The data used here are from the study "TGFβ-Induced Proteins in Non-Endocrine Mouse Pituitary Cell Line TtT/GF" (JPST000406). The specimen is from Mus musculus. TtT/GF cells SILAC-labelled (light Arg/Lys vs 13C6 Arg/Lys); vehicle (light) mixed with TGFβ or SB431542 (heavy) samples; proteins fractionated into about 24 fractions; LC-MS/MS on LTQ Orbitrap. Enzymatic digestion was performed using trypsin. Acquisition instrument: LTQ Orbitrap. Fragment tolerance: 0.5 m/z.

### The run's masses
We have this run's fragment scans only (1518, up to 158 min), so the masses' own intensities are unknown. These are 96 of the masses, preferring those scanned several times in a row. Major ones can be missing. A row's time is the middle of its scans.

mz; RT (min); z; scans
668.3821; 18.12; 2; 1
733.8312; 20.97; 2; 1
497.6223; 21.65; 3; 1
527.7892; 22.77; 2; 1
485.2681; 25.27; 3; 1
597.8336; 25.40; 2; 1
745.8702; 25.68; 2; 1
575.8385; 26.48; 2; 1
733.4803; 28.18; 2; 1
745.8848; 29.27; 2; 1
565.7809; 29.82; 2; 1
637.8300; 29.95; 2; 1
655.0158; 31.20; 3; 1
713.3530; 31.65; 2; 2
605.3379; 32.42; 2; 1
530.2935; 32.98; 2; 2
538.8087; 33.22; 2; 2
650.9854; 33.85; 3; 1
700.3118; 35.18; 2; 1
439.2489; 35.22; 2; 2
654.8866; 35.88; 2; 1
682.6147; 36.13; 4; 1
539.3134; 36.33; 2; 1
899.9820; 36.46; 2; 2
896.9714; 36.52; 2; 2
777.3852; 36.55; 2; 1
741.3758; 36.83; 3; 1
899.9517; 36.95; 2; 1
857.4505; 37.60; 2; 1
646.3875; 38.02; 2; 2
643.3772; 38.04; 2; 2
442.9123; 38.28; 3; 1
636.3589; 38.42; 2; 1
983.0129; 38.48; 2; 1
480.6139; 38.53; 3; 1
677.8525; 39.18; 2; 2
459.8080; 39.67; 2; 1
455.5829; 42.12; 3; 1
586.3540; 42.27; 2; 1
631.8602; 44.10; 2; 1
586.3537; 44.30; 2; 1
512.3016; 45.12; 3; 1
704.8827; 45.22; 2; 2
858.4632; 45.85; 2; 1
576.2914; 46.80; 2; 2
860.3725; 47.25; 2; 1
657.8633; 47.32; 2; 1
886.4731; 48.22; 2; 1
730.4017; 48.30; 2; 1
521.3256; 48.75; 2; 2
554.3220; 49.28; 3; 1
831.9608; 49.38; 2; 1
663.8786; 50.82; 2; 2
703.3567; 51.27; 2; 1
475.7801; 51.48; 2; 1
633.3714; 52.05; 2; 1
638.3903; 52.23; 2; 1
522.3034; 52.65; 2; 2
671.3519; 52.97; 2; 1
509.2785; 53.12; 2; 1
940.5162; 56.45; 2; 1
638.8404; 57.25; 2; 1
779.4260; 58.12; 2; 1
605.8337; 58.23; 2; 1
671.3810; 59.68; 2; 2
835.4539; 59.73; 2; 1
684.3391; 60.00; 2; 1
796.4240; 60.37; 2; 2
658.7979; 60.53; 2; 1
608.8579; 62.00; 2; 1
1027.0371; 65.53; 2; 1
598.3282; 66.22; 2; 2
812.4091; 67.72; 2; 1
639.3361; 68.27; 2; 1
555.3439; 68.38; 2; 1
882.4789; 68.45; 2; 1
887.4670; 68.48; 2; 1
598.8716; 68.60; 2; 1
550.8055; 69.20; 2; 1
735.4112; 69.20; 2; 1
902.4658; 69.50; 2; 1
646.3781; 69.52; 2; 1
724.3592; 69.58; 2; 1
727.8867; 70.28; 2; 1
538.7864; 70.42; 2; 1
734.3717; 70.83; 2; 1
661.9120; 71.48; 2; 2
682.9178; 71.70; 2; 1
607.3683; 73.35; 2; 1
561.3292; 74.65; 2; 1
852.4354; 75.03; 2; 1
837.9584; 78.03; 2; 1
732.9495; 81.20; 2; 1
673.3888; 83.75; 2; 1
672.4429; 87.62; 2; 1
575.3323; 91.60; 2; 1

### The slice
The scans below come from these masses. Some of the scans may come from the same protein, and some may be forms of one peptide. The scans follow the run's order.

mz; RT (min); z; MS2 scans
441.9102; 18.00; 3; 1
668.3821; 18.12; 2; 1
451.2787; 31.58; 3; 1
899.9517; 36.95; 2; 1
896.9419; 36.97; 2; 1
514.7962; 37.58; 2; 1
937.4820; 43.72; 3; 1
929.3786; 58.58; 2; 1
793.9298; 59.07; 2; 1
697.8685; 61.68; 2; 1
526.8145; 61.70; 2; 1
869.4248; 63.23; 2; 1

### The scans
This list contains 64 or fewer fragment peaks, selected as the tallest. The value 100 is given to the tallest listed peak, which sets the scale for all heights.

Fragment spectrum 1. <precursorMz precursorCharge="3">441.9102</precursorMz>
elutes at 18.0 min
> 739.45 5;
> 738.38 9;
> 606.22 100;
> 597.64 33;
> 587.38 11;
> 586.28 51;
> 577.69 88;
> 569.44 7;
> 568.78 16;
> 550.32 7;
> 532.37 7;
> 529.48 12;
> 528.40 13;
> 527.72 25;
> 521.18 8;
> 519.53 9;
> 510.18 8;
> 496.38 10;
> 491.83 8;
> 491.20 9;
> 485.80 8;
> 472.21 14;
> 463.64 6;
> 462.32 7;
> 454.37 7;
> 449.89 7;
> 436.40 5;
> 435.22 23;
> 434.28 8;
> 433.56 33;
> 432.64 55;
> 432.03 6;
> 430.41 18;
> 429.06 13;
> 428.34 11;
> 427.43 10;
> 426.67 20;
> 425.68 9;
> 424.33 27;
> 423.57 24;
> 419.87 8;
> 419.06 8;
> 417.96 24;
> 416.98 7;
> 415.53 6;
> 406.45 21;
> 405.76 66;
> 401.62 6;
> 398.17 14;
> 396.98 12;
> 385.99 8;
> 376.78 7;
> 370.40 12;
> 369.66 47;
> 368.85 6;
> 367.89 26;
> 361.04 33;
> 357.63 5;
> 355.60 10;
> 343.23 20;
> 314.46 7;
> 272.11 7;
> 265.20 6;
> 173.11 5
Top candidate: LGVRPSQGGEAPR
Conf.: very high, 99%
Source protein: Fibronectin (Fn1, P11276)
Peaks accounted for: 265.20 [y5(2+)], 272.11 [y2], 343.23 [y3], 357.63 [y7(2+)], 369.66 [b7(2+)], 417.96 [b9-H2O(2+)], 426.67 [b9(2+)], 449.89 [y9(2+)], 472.21 [y4], 491.20 [b10(2+)], 527.72 [y10(2+)], 577.69 [y11(2+)], 586.28 [y6], 587.38 [y6 isotope], 606.22 [y12(2+)], 738.38 [b7], 739.45 [b7 isotope]

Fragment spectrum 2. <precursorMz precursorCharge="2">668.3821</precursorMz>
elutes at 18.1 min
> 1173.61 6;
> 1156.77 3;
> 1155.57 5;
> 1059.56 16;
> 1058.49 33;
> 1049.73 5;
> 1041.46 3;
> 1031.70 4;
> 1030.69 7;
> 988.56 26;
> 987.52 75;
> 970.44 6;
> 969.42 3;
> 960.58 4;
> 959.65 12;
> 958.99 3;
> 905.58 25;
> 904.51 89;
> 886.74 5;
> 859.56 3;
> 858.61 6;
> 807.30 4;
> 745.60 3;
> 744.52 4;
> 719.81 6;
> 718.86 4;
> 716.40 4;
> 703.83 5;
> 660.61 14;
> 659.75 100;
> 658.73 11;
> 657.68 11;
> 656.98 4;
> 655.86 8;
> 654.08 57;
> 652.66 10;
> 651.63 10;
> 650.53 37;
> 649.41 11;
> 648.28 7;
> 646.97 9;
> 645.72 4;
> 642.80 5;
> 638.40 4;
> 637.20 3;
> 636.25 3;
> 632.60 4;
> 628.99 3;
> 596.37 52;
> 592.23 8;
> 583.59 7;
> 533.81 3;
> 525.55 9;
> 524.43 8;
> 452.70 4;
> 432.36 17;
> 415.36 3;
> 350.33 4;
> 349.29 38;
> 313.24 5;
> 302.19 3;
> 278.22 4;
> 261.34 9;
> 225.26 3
Top candidate: LGVR[+6.0201]PSQGGEAPR[+6.0201]
Conf.: very high, 99%
Source protein: Fibronectin (Fn1, P11276)
Peaks accounted for: 278.22 [y2], 349.29 [y3], 350.33 [y3 isotope], 415.36 [b4-NH3], 432.36 [b4], 452.70 [y9(2+)], 533.81 [y10(2+)], 659.75 [precursor-H2O(2+)], 744.52 [b7], 858.61 [b9], 859.56 [b9 isotope], 904.51 [y9], 905.58 [y9 isotope], 959.65 [a10], 970.44 [b10-NH3], 987.52 [b10], 988.56 [b10 isotope], 1041.46 [b11-NH3], 1058.49 [b11], 1059.56 [b11 isotope], 1155.57 [b12], 1156.77 [b12 isotope]

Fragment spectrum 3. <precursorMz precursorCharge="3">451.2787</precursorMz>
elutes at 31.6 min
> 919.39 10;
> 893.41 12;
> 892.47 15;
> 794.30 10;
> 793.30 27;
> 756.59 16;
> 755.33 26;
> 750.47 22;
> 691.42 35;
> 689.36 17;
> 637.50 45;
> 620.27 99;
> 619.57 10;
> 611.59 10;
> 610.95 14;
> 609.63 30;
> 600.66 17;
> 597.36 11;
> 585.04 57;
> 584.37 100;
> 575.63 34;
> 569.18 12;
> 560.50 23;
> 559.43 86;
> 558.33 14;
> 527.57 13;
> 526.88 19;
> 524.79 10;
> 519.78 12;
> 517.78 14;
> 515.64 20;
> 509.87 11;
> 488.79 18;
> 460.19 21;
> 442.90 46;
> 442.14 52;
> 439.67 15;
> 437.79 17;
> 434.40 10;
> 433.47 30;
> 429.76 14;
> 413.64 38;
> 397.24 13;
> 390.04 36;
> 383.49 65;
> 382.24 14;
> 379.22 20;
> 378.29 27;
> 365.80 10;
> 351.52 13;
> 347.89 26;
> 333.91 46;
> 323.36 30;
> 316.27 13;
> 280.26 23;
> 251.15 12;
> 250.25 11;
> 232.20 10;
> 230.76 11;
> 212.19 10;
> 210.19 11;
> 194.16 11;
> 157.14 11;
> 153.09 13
Top candidate: LADK[+6.0201]YPVVHIGK[+6.0201]
Conf.: very high, 99%
Source protein: Procollagen-lysine,2-oxoglutarate 5-dioxygenase 2 (Plod2, Q9R0B9)
Peaks accounted for: 153.09 [y1], 157.14 [a2], 210.19 [y2], 230.76 [y4(2+)], 280.26 [y5(2+)], 347.89 [b6(2+)], 378.29 [y7(2+)], 390.04 [y10(3+)], 397.24 [b7(2+)], 413.64 [y11(3+)], 442.14 [y4-H2O], 460.19 [y4], 526.88 [y9(2+)], 559.43 [y5], 560.50 [y5 isotope], 584.37 [y10(2+)], 597.36 [b5], 620.27 [y11(2+)], 755.33 [y7], 793.30 [b7], 794.30 [b7 isotope], 892.47 [b8]

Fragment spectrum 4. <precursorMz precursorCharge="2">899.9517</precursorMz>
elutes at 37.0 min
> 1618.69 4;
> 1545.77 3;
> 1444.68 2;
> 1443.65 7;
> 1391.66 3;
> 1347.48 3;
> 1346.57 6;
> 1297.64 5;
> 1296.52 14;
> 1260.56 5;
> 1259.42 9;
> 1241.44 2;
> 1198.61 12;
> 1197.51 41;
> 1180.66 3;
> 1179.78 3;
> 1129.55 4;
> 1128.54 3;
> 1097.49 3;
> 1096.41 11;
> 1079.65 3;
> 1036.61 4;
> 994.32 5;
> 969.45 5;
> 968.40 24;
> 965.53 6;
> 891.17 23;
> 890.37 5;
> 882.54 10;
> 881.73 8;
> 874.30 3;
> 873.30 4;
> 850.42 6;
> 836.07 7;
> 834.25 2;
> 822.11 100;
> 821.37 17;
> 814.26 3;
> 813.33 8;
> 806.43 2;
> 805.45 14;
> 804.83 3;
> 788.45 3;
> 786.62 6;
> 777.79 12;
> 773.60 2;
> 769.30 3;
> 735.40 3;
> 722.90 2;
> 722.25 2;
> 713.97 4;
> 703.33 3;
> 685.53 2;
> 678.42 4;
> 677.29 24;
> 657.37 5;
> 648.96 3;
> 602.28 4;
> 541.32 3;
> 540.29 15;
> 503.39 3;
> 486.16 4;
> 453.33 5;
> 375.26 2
Top candidate: GAVQFVTQYQHSSGQR[+6.0201]
Conf.: very high, 99%
Source protein: Protein transport protein Sec23A (Sec23a, Q01405)
Peaks accounted for: 453.33 [y4], 486.16 [b5-NH3], 540.29 [y5], 541.32 [y5 isotope], 602.28 [b6], 648.96 [y11(2+)], 677.29 [y6], 678.42 [y6 isotope], 703.33 [b7], 777.79 [y13-H2O(2+) or y13-NH3(2+)], 805.45 [y7], 806.43 [y7 isotope], 813.33 [b8-H2O], 891.17 [precursor-H2O(2+)], 968.40 [y8], 969.45 [y8 isotope], 994.32 [b9], 1096.41 [y9], 1097.49 [y9 isotope], 1197.51 [y10], 1198.61 [y10 isotope], 1259.42 [b11], 1260.56 [b11 isotope], 1296.52 [y11], 1297.64 [y11 isotope], 1346.57 [b12], 1347.48 [b12 isotope], 1443.65 [y12], 1444.68 [y12 isotope], 1618.69 [b15]

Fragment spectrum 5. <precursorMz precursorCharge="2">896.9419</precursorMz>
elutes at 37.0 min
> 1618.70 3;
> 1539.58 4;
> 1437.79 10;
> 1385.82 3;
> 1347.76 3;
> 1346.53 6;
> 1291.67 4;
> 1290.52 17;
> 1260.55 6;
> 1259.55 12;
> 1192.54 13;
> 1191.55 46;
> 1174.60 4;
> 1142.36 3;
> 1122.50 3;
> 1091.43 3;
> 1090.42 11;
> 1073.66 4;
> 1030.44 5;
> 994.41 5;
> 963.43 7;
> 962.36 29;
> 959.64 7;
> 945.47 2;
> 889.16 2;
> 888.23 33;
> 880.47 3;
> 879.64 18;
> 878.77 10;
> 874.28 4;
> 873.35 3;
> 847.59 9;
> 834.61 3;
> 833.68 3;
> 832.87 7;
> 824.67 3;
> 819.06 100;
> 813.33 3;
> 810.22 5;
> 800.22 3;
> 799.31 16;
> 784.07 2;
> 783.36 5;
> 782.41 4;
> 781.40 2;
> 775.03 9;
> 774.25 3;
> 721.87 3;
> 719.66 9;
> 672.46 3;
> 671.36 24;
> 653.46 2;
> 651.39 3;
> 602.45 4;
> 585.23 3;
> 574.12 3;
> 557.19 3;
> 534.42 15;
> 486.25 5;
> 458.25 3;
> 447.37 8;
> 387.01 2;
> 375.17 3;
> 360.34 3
Against scan 4, the neutral mass is about 6.02 Da lighter. Shared peaks include scan 4's b6, b9, b11, b12 and b15. Shifted by that mass: scan 4's y4 to 447.37, y5 to 534.42, y6 to 671.36, y7 to 799.31, y8 to 962.36.
Top candidate: GAVQFVTQYQHSSGQR
Conf.: very high, 99%
Source protein: Protein transport protein Sec23A (Sec23a, Q01405)
Peaks accounted for: 447.37 [y4], 486.25 [b5-NH3], 534.42 [y5], 574.12 [a6], 585.23 [b6-NH3], 602.45 [b6], 671.36 [y6], 672.46 [y6 isotope], 719.66 [y12(2+)], 781.40 [y7-H2O], 782.41 [y7-NH3], 783.36 [y13(2+)], 799.31 [y7], 800.22 [y7 isotope], 813.33 [b8-H2O], 832.87 [y14(2+)], 888.23 [precursor-H2O(2+)], 945.47 [y8-NH3], 962.36 [y8], 963.43 [y8 isotope], 994.41 [b9], 1090.42 [y9], 1091.43 [y9 isotope], 1122.50 [b10], 1174.60 [y10-NH3], 1191.55 [y10], 1192.54 [y10 isotope], 1259.55 [b11], 1260.55 [b11 isotope], 1290.52 [y11], 1291.67 [y11 isotope], 1346.53 [b12], 1437.79 [y12], 1618.70 [b15]

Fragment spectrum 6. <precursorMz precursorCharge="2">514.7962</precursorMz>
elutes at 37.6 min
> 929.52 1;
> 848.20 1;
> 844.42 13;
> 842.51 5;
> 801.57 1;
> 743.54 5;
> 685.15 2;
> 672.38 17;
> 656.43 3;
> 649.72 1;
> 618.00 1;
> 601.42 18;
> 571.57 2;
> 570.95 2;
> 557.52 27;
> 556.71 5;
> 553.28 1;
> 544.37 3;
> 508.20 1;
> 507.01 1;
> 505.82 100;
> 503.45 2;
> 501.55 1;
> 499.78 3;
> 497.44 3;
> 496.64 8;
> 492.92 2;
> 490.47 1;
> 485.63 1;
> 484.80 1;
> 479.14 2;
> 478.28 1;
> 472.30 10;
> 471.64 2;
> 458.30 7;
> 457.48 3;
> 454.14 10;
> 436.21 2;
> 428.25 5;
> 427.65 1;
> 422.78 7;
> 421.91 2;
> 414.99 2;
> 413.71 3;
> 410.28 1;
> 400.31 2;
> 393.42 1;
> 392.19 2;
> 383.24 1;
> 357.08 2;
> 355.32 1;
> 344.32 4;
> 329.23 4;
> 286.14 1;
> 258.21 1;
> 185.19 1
Top candidate: VSGLAGSIYR[+6.0201]
Conf.: very high, 99%
Source protein: C-Jun-amino-terminal kinase-interacting protein 4 (Spag9, Q58A65) (or a close relative)
Peaks accounted for: 329.23 [a4], 344.32 [y2], 428.25 [b5], 505.82 [precursor-H2O(2+)], 544.37 [y4], 601.42 [y5], 672.38 [y6], 842.51 [y8]

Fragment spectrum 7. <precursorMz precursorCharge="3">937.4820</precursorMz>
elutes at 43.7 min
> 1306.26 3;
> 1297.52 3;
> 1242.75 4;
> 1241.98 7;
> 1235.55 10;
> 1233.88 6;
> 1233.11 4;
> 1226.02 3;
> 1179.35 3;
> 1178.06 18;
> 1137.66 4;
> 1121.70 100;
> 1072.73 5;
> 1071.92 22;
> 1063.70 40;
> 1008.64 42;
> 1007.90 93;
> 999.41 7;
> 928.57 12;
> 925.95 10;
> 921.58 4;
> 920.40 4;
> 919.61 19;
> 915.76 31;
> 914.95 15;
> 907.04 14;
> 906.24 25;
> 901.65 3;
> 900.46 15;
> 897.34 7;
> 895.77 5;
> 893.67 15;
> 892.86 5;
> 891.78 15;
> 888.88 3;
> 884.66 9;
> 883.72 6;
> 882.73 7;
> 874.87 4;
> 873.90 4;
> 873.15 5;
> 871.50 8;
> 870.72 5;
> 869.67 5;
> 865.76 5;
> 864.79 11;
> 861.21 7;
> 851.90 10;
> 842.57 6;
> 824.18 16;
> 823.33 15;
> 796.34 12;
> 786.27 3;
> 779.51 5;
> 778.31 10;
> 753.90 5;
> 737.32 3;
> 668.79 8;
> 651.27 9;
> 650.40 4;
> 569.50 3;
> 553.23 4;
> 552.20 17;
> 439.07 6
Top candidate: QAQQIVQPQSPVAVSQSK[+6.0201]PGC[+57.0215]FDNGK[+6.0201]
Conf.: very high, 99%
Source protein: Fibronectin (Fn1, P11276)
Peaks accounted for: 650.40 [b6-H2O], 753.90 [y14(2+)], 796.34 [b7], 851.90 [y16(2+)], 893.67 [b8], 895.77 [y17(2+)], 900.46 [y8], 901.65 [y8 isotope], 1007.90 [y19(2+)], 1071.92 [y20(2+)], 1121.70 [y10 or y21(2+)], 1235.55 [b23-H2O(2+) or b23-NH3(2+)], 1306.26 [y24(2+)]

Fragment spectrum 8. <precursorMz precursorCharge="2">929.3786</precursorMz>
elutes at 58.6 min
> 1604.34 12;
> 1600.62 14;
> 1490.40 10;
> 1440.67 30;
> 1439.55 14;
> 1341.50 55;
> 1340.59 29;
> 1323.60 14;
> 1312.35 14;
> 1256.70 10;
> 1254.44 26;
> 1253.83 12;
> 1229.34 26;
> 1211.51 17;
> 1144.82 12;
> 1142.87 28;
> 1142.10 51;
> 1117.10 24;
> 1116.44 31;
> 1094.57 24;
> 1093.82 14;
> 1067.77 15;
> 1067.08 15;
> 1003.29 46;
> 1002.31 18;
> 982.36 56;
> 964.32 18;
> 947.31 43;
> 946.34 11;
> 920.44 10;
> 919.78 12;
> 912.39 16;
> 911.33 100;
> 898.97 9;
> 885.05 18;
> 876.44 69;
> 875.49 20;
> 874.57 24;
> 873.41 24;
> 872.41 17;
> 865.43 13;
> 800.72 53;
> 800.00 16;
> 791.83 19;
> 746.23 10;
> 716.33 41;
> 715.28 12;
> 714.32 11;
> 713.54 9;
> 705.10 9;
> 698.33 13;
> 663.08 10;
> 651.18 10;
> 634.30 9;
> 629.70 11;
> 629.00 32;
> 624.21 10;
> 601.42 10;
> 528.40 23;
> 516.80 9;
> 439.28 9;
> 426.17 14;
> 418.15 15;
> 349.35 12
Top candidate: AWC[+57.0215]VSC[+57.0215]FAC[+57.0215]STC[+57.0215]NTK[+6.0201]
Conf.: very high, 99%
Source protein: LIM and senescent cell antigen-like-containing domain protein 1 (Lims1, Q99JW4)
Peaks accounted for: 418.15 [b3], 528.40 [y4], 629.00 [y5], 698.33 [y6-H2O], 716.33 [y6], 746.23 [b6-H2O], 800.72 [y13(2+)], 876.44 [y7], 911.33 [b7], 912.39 [b7 isotope], 920.44 [precursor-H2O(2+)], 947.31 [y8], 964.32 [b8-H2O], 982.36 [b8], 1094.57 [y9], 1142.10 [b9], 1211.51 [b10-H2O], 1229.34 [b10], 1254.44 [y10], 1312.35 [b11-H2O], 1323.60 [y11-H2O], 1341.50 [y11], 1440.67 [y12], 1490.40 [b12], 1600.62 [y13]

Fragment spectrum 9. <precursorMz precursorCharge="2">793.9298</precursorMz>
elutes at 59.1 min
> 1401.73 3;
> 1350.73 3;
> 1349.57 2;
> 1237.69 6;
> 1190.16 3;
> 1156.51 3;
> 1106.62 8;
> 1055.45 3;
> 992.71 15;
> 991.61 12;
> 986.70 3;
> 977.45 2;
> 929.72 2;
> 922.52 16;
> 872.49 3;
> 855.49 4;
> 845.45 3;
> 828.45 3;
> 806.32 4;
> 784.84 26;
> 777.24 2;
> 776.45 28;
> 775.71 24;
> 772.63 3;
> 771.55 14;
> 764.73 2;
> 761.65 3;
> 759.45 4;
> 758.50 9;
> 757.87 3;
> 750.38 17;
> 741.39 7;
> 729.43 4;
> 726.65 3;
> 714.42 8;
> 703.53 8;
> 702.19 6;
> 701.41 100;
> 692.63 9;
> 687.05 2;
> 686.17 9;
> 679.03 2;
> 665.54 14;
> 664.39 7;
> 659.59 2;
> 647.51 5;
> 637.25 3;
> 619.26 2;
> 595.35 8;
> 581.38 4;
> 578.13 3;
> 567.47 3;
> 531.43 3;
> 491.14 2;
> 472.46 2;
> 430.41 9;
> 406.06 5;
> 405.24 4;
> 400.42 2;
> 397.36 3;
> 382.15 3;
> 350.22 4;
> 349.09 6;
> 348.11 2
Top candidate: VHLMNPMVPGLTGSK[+6.0201]
Conf.: very high, 99%
Source protein: Tyrosine--tRNA ligase, cytoplasmic (Yars1, Q91WQ3)
Peaks accounted for: 595.35 [b5], 647.51 [y7-H2O], 664.39 [a6], 665.54 [y7], 784.84 [precursor-H2O(2+)], 806.32 [b7-NH3], 922.52 [b8], 991.61 [a9], 992.71 [y10], 1106.62 [y11], 1237.69 [y12], 1350.73 [y13]

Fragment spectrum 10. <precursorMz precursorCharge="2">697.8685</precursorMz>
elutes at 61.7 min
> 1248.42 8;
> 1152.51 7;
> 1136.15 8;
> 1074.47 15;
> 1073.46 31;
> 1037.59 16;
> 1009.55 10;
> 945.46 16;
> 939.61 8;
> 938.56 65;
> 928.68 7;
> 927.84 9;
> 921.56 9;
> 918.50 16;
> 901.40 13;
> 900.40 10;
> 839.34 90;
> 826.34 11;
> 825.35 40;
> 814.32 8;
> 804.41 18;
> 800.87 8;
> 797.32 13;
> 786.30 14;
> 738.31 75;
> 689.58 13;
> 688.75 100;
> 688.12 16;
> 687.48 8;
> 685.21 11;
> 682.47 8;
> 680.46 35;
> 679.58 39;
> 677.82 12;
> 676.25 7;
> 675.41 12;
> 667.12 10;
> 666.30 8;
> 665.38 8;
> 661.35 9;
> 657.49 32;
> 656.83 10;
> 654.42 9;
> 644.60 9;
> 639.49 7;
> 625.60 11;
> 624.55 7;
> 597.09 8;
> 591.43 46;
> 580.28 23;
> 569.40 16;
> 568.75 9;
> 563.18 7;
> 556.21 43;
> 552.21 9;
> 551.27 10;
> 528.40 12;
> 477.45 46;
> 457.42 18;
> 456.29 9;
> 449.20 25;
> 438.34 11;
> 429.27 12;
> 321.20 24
Top candidate: GWAAAVTFNPQAR[+6.0201]
Conf.: very high, 98%
Source protein: Phosphoribosylformylglycinamidine synthase (Pfas, Q5SUR0)
Peaks accounted for: 429.27 [a5], 457.42 [b5], 477.45 [y4], 556.21 [b6], 591.43 [y5], 639.49 [b7-H2O], 657.49 [b7], 688.75 [precursor-H2O(2+)], 738.31 [y6], 786.30 [b8-H2O], 804.41 [b8], 839.34 [y7], 900.40 [b9-H2O], 901.40 [b9-NH3], 918.50 [b9], 921.56 [y8-NH3], 938.56 [y8], 939.61 [y8 isotope], 1009.55 [y9]

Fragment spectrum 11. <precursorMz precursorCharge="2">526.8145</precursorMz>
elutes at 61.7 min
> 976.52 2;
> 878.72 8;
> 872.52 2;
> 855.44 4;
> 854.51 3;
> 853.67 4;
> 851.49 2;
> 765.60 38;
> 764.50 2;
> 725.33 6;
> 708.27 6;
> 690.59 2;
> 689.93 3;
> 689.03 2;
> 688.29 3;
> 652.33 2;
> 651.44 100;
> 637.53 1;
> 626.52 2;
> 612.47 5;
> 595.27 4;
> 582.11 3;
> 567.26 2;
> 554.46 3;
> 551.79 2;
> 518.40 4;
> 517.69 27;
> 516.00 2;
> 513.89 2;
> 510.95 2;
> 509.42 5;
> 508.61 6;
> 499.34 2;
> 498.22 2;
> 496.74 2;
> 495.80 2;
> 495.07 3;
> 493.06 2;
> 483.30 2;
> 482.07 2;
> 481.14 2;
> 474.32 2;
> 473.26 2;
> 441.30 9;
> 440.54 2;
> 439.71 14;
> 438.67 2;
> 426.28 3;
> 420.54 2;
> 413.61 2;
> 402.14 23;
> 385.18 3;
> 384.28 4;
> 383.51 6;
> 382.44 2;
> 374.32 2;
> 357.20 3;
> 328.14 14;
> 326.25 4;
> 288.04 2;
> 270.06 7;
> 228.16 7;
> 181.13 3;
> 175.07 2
Top candidate: SSLNPILFR[+6.0201]
Conf.: very high, 99%
Source protein: Dolichyl-diphosphooligosaccharide--protein glycosyltransferase 48 kDa subunit (Ddost, O54734)
Peaks accounted for: 181.13 [y1], 270.06 [b3-H2O], 288.04 [b3], 326.25 [y5(2+)], 328.14 [y2], 402.14 [b4], 439.71 [y7(2+)], 441.30 [y3], 499.34 [b5], 517.69 [precursor-H2O(2+)], 554.46 [y4], 595.27 [b6-NH3], 612.47 [b6], 651.44 [y5], 652.33 [y5 isotope], 708.27 [b7-NH3], 725.33 [b7], 765.60 [y6], 855.44 [b8-NH3], 872.52 [b8], 878.72 [y7]

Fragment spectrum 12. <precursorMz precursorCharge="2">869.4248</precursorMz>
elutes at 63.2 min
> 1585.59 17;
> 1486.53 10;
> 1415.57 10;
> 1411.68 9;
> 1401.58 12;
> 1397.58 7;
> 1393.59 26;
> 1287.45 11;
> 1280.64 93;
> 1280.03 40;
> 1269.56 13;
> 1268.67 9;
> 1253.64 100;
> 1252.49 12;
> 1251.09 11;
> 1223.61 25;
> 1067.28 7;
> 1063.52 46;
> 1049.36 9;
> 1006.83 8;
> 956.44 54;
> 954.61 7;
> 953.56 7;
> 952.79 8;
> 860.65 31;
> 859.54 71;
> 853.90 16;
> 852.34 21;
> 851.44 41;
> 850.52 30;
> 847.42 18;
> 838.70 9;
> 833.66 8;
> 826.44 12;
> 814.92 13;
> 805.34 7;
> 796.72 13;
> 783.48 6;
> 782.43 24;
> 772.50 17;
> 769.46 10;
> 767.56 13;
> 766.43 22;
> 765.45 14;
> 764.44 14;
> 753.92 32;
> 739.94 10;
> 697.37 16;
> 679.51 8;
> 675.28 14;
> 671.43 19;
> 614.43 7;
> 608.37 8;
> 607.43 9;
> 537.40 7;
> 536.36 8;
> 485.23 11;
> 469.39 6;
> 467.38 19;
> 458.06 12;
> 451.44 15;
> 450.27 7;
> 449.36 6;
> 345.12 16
Top candidate: AC[+57.0215]LIGC[+57.0215]GFSTGYGAAVK[+6.0201]
Conf.: very high, 99%
Source protein: All-trans-retinol dehydrogenase [NAD(+)] ADH7 (Adh7, Q64437)
Peaks accounted for: 345.12 [b3], 451.44 [y5], 458.06 [b4], 614.43 [y6], 671.43 [y7], 675.28 [b6], 697.37 [y14(2+)], 753.92 [y15(2+)], 772.50 [y8], 859.54 [y9], 1049.36 [b10-H2O], 1063.52 [y11], 1067.28 [b10], 1223.61 [y12], 1269.56 [b12-H2O], 1280.64 [y13], 1287.45 [b12], 1393.59 [y14], 1397.58 [b14-H2O], 1415.57 [b14], 1486.53 [b15], 1585.59 [b16]

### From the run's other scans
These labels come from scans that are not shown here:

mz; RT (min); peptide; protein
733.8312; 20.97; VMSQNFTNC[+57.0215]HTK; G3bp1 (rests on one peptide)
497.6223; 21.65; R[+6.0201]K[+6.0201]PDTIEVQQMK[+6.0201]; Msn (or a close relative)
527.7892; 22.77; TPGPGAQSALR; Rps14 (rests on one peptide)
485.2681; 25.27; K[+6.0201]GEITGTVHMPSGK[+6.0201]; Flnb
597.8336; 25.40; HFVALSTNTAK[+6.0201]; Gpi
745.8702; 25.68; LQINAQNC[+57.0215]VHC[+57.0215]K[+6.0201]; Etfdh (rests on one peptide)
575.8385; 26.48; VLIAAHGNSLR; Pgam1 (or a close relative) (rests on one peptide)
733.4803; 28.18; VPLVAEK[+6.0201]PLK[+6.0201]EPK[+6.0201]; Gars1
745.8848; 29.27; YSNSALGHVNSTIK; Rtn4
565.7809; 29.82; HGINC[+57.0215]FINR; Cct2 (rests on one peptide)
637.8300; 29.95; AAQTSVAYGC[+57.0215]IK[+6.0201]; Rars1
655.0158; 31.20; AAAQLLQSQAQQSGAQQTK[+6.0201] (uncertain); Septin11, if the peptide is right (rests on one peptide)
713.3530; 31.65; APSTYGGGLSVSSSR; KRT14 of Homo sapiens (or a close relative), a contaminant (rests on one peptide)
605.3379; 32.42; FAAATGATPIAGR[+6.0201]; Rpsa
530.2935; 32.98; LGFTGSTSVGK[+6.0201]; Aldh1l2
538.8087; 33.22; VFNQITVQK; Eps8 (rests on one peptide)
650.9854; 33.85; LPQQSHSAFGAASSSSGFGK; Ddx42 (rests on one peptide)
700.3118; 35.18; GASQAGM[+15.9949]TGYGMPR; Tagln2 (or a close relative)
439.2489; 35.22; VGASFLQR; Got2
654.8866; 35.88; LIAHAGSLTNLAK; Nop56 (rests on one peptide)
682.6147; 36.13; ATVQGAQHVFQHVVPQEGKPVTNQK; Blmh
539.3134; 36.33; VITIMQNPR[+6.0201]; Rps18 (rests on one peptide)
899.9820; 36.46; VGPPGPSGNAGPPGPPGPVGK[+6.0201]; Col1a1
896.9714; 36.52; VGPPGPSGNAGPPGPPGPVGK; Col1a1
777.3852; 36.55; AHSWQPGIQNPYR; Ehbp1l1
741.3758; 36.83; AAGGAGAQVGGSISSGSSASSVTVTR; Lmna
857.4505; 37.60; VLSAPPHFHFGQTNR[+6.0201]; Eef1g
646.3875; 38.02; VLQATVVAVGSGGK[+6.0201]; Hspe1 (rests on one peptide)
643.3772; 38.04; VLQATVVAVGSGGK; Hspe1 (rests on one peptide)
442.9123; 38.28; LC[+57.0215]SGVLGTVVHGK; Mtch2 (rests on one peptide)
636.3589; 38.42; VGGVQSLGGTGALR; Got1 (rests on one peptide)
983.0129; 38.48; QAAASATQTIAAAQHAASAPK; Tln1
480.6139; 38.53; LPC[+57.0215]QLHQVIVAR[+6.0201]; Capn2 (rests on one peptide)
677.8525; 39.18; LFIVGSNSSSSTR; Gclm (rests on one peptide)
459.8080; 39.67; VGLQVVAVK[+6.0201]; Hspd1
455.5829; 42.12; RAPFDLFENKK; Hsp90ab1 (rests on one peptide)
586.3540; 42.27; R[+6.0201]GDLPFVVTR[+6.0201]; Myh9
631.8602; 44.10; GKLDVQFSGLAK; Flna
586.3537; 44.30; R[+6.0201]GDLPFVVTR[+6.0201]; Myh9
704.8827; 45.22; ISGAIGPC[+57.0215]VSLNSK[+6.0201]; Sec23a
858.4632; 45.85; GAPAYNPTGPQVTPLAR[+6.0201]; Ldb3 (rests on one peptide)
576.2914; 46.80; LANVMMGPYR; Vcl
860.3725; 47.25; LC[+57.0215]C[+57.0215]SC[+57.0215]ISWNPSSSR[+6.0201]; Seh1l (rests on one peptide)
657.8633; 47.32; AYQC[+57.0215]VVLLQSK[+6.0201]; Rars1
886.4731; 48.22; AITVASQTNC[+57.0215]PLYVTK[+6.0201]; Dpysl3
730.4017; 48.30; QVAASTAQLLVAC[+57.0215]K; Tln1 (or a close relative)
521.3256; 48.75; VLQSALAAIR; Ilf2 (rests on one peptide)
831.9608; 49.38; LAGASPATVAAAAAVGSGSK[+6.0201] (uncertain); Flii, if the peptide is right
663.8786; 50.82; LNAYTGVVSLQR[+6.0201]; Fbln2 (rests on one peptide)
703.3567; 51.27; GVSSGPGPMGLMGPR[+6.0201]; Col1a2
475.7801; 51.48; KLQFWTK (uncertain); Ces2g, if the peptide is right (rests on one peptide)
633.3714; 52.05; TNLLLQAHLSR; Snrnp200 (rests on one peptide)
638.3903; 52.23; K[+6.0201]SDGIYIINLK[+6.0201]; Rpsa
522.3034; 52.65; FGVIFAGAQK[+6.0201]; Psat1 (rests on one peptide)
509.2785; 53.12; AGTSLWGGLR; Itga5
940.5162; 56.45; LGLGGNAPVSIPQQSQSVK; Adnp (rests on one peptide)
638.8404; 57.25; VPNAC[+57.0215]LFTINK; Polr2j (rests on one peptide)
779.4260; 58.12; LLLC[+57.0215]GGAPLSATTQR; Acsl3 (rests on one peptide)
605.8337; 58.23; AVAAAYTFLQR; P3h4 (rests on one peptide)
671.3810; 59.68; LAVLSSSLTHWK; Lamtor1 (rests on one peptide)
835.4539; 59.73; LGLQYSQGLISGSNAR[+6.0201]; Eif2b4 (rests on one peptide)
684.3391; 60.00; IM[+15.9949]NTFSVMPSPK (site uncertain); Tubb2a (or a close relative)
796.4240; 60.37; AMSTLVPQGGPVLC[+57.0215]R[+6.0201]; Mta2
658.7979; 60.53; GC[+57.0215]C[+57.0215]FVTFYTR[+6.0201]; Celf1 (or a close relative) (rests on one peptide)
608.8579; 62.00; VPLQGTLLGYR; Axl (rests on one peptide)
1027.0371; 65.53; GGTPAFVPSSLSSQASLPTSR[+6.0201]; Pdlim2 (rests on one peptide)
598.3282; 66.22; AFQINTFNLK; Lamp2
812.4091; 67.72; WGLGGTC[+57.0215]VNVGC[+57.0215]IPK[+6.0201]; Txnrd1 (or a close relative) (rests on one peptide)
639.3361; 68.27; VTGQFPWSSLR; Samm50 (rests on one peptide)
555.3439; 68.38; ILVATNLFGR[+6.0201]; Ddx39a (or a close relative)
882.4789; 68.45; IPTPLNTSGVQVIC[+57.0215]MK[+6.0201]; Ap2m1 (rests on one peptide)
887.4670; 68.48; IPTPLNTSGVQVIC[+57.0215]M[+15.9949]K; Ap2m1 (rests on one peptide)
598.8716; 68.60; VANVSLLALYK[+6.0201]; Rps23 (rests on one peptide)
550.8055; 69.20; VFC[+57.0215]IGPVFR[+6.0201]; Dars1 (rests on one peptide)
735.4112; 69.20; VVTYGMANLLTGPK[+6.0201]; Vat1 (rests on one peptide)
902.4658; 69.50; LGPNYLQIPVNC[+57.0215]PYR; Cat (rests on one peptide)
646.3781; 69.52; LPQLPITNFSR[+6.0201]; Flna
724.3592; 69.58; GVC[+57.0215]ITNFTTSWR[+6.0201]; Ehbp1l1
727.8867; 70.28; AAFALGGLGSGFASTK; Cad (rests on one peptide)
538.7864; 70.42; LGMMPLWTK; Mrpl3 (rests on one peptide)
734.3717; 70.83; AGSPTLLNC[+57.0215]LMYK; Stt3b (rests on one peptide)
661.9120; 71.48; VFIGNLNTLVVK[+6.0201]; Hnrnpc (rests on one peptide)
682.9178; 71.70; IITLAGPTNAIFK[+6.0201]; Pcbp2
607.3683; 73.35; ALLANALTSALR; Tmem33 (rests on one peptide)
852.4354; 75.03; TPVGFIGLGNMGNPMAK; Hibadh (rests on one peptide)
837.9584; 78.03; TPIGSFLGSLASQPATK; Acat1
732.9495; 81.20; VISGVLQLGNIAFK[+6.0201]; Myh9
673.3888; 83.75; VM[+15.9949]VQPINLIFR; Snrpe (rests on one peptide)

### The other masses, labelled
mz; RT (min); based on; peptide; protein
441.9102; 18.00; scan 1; LGVRPSQGGEAPR; Fn1
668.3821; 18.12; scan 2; LGVR[+6.0201]PSQGGEAPR[+6.0201]; Fn1
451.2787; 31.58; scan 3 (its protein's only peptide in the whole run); LADK[+6.0201]YPVVHIGK[+6.0201]; Plod2 (rests on one peptide)
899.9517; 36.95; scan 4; GAVQFVTQYQHSSGQR[+6.0201]; Sec23a
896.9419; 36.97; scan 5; GAVQFVTQYQHSSGQR; Sec23a
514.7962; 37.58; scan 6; VSGLAGSIYR[+6.0201]; Spag9 (or a close relative)
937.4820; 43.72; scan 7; QAQQIVQPQSPVAVSQSK[+6.0201]PGC[+57.0215]FDNGK[+6.0201]; Fn1
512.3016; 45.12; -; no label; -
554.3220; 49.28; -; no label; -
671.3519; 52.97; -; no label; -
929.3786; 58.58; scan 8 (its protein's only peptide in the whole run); AWC[+57.0215]VSC[+57.0215]FAC[+57.0215]STC[+57.0215]NTK[+6.0201]; Lims1 (rests on one peptide)
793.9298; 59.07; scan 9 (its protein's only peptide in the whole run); VHLMNPMVPGLTGSK[+6.0201]; Yars1 (rests on one peptide)
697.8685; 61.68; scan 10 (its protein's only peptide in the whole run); GWAAAVTFNPQAR[+6.0201]; Pfas (rests on one peptide)
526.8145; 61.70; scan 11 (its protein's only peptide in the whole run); SSLNPILFR[+6.0201]; Ddost (rests on one peptide)
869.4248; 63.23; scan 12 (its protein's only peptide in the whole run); AC[+57.0215]LIGC[+57.0215]GFSTGYGAAVK[+6.0201]; Adh7 (rests on one peptide)
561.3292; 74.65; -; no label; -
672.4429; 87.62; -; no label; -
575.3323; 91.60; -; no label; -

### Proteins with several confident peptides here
- Scans 1, 2 and 7: 2 peptides of Fibronectin (Fn1, P11276). These scans cover residues 33-58 and 1116-1128 of its 2477 residues.